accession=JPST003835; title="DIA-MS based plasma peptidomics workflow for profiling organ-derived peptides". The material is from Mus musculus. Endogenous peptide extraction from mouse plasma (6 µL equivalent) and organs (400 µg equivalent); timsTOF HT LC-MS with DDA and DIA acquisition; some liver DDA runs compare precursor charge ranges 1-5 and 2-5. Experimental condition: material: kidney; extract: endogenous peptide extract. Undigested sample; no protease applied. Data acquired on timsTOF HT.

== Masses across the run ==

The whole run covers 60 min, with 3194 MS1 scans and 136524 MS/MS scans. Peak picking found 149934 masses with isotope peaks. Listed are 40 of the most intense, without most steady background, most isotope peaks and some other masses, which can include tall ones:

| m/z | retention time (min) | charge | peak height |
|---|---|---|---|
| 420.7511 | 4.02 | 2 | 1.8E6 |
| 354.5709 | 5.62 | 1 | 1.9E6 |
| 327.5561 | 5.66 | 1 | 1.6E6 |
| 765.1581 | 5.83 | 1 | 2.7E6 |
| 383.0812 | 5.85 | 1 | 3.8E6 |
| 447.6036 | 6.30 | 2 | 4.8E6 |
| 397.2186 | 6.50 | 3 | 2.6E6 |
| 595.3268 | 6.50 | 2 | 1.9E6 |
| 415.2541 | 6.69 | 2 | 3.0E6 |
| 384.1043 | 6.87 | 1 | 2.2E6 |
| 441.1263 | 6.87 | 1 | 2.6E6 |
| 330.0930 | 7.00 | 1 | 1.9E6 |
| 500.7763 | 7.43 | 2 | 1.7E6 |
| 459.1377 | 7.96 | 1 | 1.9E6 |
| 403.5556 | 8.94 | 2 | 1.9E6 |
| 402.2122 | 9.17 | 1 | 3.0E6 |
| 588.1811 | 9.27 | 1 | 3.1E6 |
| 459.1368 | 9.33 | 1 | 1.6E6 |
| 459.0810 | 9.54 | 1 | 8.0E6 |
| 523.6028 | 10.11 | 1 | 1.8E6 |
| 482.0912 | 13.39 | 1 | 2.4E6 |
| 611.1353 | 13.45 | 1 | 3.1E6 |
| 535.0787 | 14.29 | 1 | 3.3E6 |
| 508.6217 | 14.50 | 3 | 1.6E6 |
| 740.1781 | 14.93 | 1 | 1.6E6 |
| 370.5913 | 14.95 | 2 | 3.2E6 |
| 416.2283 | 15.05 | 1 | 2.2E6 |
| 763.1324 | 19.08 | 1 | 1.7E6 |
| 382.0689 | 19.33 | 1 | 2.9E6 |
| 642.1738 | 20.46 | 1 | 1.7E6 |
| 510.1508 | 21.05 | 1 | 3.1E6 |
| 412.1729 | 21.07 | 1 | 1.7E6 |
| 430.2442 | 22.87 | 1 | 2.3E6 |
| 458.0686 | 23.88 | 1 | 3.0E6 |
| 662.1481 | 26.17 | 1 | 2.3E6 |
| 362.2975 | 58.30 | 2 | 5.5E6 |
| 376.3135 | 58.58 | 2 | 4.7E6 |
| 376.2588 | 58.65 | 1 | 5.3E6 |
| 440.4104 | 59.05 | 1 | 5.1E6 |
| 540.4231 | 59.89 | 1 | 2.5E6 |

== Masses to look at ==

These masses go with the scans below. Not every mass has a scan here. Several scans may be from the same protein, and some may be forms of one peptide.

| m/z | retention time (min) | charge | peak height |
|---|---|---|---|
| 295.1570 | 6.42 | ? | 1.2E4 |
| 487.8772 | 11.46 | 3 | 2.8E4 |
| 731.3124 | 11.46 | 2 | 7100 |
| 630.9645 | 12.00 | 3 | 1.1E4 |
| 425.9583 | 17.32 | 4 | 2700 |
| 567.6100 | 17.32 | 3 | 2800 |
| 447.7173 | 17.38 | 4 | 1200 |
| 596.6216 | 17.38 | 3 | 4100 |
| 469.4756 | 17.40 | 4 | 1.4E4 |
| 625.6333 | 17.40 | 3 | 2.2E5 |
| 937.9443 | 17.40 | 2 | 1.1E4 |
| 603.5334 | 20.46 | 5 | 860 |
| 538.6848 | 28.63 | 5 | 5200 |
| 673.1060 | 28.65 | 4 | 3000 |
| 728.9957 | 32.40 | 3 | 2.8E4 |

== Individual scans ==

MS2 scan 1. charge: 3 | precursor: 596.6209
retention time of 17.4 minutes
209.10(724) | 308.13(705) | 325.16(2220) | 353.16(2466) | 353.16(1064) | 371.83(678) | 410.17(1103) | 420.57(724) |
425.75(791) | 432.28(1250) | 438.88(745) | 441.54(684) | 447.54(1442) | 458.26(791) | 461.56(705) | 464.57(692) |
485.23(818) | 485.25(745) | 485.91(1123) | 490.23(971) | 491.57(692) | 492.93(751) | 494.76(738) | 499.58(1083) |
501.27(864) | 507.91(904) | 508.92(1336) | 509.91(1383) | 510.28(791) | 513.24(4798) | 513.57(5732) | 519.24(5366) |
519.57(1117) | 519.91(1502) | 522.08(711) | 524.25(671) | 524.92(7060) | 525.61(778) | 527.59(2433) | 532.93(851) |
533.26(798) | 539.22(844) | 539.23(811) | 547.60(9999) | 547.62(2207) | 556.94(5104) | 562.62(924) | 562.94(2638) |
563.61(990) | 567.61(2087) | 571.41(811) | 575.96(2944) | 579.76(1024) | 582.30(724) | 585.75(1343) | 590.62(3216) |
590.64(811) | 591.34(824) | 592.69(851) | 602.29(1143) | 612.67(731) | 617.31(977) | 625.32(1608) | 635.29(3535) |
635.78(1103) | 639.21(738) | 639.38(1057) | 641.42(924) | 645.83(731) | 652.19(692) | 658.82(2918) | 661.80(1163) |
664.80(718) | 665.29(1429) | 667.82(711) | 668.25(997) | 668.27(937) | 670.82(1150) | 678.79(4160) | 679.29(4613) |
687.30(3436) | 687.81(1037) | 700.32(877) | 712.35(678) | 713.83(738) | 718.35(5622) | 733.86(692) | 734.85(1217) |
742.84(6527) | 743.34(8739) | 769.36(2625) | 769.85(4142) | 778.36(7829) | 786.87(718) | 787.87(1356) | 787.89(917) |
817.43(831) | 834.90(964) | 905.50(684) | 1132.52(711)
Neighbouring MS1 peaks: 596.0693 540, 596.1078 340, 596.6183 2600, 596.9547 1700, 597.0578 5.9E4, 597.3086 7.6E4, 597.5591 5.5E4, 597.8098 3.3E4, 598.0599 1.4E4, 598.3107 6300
Interpretation: SGAHGEEGSARMWKALT [99%]
Peak annotations: 432.28: y4, 905.50: y7, 625.32: y11^2, 718.35: y13^2, 786.87: y14^2, 524.92: y14^3, 567.61: y16^3, 353.16: b4, 410.17: b5, 539.22: b6, 668.27: b7, 585.75: b12^2, 678.79: b13^2, 742.84: b14^2, 778.36: b15^2, 834.90: b16^2, 769.36: b15-H2O^2, 769.85: b15-NH3^2, 325.16: a4, 590.62: p-H2O^3, 679.29: b13^2 M+1, 743.34: b14^2 M+1

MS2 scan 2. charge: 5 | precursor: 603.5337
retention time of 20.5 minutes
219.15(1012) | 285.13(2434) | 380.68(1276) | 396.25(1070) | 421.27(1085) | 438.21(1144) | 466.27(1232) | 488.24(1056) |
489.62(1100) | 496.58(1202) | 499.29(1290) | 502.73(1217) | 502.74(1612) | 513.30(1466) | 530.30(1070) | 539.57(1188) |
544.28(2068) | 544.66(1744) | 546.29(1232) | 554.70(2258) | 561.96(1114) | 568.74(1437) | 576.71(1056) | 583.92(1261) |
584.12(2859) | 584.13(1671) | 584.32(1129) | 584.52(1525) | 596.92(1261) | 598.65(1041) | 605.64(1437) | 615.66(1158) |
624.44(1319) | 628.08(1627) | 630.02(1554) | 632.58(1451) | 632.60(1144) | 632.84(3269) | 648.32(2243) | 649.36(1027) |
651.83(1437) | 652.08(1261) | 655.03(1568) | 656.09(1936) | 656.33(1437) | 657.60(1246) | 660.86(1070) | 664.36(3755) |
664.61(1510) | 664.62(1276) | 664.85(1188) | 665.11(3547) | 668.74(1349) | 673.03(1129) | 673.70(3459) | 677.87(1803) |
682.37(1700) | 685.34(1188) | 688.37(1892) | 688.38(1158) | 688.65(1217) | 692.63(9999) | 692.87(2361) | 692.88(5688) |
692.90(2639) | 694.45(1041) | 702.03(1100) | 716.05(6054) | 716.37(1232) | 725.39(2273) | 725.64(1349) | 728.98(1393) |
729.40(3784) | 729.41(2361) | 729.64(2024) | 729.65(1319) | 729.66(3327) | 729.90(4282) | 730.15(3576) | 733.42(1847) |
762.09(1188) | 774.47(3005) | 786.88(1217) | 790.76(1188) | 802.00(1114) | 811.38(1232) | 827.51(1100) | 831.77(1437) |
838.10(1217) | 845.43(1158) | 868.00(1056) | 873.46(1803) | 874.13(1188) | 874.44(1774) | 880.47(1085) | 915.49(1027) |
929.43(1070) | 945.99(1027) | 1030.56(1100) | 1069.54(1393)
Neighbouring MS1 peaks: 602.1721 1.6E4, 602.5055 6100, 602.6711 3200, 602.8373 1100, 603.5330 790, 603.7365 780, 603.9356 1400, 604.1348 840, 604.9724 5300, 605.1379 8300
Interpretation: VFLKSRHEEHERPPFVAYPHLRIR [90%]
Peak annotations: 694.45: y5, 396.25: y6^2, 513.30: y8^2, 733.42: y12^2, 630.02: y15^3, 673.03: y16^3, 716.05: y17^3, 499.29: b8^2, 1030.56: b17^2, 774.47: y6-NH3, 219.15: a2

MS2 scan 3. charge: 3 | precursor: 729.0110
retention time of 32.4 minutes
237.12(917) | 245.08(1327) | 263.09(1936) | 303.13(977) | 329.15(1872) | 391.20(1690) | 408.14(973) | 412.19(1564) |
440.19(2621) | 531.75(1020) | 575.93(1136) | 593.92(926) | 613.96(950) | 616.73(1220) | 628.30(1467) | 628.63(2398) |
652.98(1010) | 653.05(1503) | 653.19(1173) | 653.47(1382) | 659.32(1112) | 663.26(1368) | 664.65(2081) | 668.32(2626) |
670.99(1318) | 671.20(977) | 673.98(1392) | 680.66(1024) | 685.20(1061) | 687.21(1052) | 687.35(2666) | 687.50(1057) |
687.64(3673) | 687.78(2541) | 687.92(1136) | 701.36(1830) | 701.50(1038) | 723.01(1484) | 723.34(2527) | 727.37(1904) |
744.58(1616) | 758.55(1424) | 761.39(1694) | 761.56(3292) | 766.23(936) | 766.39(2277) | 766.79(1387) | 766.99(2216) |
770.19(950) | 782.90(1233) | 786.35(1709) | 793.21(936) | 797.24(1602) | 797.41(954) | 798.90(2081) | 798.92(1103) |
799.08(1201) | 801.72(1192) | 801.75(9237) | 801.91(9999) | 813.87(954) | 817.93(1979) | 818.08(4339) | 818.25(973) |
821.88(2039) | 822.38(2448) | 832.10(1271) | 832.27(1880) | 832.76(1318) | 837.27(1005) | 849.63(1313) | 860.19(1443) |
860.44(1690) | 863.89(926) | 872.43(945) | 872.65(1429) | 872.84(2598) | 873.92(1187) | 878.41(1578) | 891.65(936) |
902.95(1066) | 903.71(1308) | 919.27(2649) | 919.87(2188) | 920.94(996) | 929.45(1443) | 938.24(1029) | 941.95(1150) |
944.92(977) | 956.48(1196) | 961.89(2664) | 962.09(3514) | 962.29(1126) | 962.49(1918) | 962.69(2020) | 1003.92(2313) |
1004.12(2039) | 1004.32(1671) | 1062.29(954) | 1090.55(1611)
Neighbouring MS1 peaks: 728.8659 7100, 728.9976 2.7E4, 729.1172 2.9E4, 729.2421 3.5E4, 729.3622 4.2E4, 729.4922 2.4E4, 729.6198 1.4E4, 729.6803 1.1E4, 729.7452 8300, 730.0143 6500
Interpretation: SSGAHGEEGSARMWKALTYF [90%]
Peak annotations: 329.15: y2, 687.35: y11^2, 941.95: y16^2, 670.99: y18^3, 303.13: b4, 440.19: b5, 786.35: b15^2, 821.88: b16^2, 878.41: b17^2, 412.19: a5, 723.01: p-H2O^3, 723.34: p-NH3^3, 822.38: b16^2 M+1

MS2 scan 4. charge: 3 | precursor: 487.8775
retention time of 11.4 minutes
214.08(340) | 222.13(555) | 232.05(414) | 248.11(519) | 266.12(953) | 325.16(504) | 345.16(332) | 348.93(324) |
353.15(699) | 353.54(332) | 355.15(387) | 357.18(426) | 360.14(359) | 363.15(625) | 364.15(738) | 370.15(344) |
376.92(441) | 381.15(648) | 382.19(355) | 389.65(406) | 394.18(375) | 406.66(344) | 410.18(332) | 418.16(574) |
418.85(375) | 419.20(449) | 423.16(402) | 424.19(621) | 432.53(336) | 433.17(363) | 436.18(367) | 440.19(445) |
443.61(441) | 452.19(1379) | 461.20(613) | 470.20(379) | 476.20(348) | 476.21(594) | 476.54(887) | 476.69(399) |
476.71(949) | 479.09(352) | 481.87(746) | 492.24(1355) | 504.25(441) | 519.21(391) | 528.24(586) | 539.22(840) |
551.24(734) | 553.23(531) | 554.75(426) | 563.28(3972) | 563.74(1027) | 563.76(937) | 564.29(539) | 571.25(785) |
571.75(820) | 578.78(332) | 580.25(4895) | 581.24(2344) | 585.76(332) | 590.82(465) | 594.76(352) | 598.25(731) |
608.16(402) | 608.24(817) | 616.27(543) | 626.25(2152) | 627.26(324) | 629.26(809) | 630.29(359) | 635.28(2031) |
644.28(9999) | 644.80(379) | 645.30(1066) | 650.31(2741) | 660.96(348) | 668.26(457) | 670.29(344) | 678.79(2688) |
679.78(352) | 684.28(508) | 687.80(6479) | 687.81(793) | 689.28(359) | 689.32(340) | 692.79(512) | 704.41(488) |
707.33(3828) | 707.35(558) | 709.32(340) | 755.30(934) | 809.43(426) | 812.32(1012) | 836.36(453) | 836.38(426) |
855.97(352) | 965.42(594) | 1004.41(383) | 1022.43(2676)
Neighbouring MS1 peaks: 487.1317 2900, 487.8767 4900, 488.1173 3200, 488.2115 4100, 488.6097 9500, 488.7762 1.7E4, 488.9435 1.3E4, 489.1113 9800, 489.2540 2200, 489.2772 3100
Interpretation: SSGAHGEEGSARMW [99%]
Peak annotations: 492.24: y3, 563.28: y4, 650.31: y5, 707.33: y6, 836.38: y7, 965.42: y8, 1022.43: y9, 580.25: y10^2, 644.28: y12^2, 687.80: y13^2, 440.19: b5, 626.25: b7, 755.30: b8, 812.32: b9, 406.66: b9^2, 563.74: b12^2, 629.26: b13^2, 689.32: y6-H2O, 345.16: y6-H2O^2, 410.18: y7-NH3^2, 1004.41: y9-H2O, 571.25: y10-H2O^2, 635.28: y12-H2O^2, 678.79: y13-H2O^2, 214.08: b3-H2O, 608.24: b7-H2O, 476.69: b11-H2O^2, 554.75: b12-H2O^2, 598.25: a7, 481.87: p-H2O^3, 266.12: internal-GAH, 353.15: internal-SGAH

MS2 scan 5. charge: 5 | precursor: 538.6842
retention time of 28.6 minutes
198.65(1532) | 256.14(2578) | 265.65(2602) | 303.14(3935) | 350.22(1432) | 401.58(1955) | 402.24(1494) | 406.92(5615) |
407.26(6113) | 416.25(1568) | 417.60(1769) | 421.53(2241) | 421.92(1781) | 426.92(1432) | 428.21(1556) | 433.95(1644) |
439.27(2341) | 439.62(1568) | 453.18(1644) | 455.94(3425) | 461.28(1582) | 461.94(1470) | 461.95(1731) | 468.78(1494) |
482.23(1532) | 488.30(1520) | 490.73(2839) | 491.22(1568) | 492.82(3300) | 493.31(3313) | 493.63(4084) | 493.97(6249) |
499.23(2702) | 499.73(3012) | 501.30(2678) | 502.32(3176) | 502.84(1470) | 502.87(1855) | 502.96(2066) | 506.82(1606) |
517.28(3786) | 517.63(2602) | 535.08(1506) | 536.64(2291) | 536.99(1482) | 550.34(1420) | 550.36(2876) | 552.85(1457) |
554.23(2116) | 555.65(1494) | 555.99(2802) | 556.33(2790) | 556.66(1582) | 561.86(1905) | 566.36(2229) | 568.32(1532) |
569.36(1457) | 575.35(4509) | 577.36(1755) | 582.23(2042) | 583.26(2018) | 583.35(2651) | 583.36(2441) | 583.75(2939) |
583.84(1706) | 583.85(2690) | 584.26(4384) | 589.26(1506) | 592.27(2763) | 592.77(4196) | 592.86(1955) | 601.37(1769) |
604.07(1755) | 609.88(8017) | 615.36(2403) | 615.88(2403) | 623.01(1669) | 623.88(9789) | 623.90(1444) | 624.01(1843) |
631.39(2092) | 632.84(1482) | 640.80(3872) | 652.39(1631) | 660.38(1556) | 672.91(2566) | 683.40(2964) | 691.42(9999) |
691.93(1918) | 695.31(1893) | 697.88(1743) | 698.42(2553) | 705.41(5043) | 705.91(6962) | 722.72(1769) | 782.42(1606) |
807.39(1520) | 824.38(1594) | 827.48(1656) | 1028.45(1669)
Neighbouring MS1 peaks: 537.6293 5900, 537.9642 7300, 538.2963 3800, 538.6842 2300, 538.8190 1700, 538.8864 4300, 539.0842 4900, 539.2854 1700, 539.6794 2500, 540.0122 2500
Interpretation: YPHLRIRTKPFPWGDGNHTLFH [90%]
Peak annotations: 303.14: y2, 517.28: y4, 499.23: y9^2, 592.27: y10^2, 640.80: y11^2, 468.78: b7^2, 583.35: b9^2, 705.41: b11^2, 502.96: b12^3, 807.39: y7-H2O, 583.26: y10-H2O^2, 583.75: y10-NH3^2, 535.08: p-H2O^5, 499.73: y9^2 M+1, 705.91: b11^2 M+1

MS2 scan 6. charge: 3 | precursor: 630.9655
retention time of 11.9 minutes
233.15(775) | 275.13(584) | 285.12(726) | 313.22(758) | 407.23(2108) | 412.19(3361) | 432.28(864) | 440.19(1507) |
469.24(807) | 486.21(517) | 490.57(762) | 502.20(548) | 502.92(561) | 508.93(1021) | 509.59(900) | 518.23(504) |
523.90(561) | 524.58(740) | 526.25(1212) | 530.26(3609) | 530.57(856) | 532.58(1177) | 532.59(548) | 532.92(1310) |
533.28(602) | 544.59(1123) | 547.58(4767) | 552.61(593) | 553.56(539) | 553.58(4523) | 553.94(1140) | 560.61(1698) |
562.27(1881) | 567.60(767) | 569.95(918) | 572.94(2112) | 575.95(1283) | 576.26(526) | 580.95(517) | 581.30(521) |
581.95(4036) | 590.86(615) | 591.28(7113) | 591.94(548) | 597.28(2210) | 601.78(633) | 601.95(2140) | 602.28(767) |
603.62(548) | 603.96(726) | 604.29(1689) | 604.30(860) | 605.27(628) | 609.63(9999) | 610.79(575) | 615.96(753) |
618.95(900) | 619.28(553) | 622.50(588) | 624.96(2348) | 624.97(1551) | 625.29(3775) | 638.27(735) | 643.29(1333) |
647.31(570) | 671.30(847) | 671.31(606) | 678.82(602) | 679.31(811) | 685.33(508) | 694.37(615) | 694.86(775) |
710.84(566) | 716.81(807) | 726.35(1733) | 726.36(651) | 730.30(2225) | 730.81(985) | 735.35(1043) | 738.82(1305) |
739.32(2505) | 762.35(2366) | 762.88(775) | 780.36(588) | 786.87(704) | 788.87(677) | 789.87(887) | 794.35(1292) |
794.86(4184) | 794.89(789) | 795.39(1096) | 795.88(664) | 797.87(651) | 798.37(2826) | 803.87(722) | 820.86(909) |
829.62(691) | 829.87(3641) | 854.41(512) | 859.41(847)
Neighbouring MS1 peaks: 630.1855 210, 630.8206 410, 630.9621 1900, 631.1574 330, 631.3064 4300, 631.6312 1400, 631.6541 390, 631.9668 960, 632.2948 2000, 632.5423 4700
Compared with scan 1, the neutral mass is about 103.03 Da heavier. Recurring here: scan 1's y4. Moved by the same mass, divided by the ion's charge: scan 1's b13^2 to 730.30 (b14^2 here), b14^2 to 794.35 (b15^2 here), b15^2 to 829.87 (b16^2 here), y16^3 to 601.95 (y17^3 here).
Interpretation: SSGAHGEEGSARM[Oxidation]WKALT [90%]
Peak annotations: 233.15: y2, 432.28: y4, 726.35: y13^2, 794.89: y14^2, 553.94: y15^3, 572.94: y16^3, 601.95: y17^3, 440.19: b5, 730.30: b14^2, 794.35: b15^2, 829.87: b16^2, 762.88: y14-CH4SO^2, 285.12: b4-H2O, 820.86: b16-H2O^2, 412.19: a5, 609.63: p-CH4SO^3, 624.96: p-H2O^3, 625.29: p-NH3^3, 795.39: y14^2 M+1

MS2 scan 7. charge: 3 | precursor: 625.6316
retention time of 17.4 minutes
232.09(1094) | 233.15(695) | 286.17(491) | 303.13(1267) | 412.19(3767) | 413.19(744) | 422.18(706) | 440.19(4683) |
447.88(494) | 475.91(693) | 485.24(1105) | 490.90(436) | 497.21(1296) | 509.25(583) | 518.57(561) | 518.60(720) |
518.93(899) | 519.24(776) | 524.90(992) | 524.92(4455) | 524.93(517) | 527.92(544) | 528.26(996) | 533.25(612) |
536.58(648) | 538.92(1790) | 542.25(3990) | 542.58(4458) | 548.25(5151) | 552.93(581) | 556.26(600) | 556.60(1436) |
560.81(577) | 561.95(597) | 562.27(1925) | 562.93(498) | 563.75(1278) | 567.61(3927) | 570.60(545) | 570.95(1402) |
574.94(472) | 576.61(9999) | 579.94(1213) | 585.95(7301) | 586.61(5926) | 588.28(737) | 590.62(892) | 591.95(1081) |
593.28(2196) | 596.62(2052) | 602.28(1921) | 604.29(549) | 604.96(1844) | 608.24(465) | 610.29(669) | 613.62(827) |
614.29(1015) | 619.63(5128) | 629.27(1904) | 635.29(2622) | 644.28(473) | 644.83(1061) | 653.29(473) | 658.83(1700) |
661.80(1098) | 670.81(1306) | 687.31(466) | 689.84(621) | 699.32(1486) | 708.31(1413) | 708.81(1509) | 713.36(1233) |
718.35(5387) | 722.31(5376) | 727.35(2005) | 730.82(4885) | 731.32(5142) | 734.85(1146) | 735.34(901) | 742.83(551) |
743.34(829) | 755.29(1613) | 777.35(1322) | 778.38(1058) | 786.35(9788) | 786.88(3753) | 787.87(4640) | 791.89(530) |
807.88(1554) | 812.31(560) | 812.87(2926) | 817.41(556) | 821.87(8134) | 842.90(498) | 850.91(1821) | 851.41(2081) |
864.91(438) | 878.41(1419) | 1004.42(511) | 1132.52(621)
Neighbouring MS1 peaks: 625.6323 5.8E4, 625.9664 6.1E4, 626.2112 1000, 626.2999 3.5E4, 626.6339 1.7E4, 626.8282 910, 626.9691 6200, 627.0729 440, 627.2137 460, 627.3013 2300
Compared with scan 6, the neutral mass is about 16.00 Da lighter. Shared peaks include that scan's b5 and y2. Moved by the same mass, divided by the ion's charge: scan 6's b14^2 to 722.31, b15^2 to 786.35, b16^2 to 821.87, y13^2 to 718.35, y14^2 to 786.88.
Interpretation: SSGAHGEEGSARMWKALT [99%]
Peak annotations: 233.15: y2, 689.84: y12^2, 718.35: y13^2, 786.88: y14^2, 850.91: y16^2, 567.61: y16^3, 596.62: y17^3, 232.09: b3, 303.13: b4, 440.19: b5, 497.21: b6, 755.29: b8, 812.31: b9, 563.75: b12^2, 629.27: b13^2, 722.31: b14^2, 786.35: b15^2, 821.87: b16^2, 878.41: b17^2, 286.17: y3-H2O, 778.38: y14-NH3^2, 422.18: b5-H2O, 608.24: b7-H2O, 777.35: b15-H2O^2, 812.87: b16-H2O^2, 412.19: a5, 619.63: p-H2O^3, 851.41: y16^2 M+1

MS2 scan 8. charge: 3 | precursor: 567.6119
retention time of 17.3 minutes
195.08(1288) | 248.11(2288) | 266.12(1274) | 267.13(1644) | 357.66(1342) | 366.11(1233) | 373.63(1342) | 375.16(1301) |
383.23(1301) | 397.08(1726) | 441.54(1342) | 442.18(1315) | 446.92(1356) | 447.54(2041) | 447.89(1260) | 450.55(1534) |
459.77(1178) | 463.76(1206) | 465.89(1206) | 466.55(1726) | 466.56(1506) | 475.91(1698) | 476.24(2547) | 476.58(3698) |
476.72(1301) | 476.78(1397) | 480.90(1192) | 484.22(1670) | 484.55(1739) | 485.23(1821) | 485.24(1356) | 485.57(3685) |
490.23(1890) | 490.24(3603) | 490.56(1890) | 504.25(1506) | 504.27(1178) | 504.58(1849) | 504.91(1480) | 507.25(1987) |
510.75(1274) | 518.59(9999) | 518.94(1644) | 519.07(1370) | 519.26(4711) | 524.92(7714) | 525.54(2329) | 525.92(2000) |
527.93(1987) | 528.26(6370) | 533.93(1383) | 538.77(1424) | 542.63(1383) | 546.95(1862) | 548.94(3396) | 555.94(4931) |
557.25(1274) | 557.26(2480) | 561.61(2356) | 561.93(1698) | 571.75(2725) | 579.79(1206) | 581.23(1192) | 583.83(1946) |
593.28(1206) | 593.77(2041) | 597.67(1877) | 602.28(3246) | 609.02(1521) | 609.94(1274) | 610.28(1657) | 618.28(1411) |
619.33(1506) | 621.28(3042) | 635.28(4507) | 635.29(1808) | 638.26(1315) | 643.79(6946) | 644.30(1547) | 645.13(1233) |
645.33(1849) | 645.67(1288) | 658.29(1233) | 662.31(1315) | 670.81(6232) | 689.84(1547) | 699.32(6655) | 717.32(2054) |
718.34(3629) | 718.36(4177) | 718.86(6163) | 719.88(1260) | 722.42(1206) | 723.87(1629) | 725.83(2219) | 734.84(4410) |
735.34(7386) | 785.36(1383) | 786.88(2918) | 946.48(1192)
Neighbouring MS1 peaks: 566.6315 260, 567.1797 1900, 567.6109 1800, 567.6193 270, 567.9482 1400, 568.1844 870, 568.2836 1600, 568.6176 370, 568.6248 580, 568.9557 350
Relative to scan 1, the neutral mass is about 87.03 Da lighter. Shared peaks include scan 1's y13^2, y14^2 and y14^3. Shifted by that mass, divided by the ion's charge: scan 1's b4 to 266.12 (b3 here), b7 to 581.23 (b6 here), b13^2 to 635.28 (b12^2 here), b14^2 to 699.32 (b13^2 here), b15^2 to 734.84 (b14^2 here).
Interpretation: GAHGEEGSARMWKALT [99%]
Peak annotations: 689.84: y12^2, 718.36: y13^2, 786.88: y14^2, 524.92: y14^3, 266.12: b3, 581.23: b6, 638.26: b7, 476.72: b10^2, 635.28: b12^2, 699.32: b13^2, 734.84: b14^2, 725.83: b14-H2O^2, 561.61: p-H2O^3, 561.93: p-NH3^3, 718.86: y13^2 M+1, 735.34: b14^2 M+1

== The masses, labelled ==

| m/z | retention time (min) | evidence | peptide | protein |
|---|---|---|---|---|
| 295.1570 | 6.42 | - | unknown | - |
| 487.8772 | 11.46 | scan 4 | SSGAHGEEGSARMW | Cox6a1 |
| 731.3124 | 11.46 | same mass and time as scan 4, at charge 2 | SSGAHGEEGSARMW | Cox6a1 |
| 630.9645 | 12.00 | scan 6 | SSGAHGEEGSARM[Oxidation]WKALT | Cox6a1 |
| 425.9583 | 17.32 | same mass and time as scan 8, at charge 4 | GAHGEEGSARMWKALT | Cox6a1 |
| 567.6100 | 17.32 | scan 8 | GAHGEEGSARMWKALT | Cox6a1 |
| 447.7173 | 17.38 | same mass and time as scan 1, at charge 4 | SGAHGEEGSARMWKALT | Cox6a1 |
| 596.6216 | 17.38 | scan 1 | SGAHGEEGSARMWKALT | Cox6a1 |
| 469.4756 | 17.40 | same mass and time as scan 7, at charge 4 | SSGAHGEEGSARMWKALT | Cox6a1 |
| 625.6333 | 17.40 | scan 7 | SSGAHGEEGSARMWKALT | Cox6a1 |
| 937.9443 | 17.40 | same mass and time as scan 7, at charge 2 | SSGAHGEEGSARMWKALT | Cox6a1 |
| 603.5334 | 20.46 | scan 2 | VFLKSRHEEHERPPFVAYPHLRIR | Cox6a1 |
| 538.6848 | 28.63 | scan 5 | YPHLRIRTKPFPWGDGNHTLFH | Cox6a1 |
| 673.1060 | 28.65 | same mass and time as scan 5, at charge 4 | YPHLRIRTKPFPWGDGNHTLFH | Cox6a1 |
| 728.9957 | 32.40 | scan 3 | SSGAHGEEGSARMWKALTYF | Cox6a1 |

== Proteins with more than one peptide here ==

- Scans 1, 2, 3, 4, 5, 6, 7 and 8: 7 peptides of Cytochrome c oxidase subunit 6A1, mitochondrial (Cox6a1, P43024). These scans cover residues 27-46 and 59-97 of its 111 residues.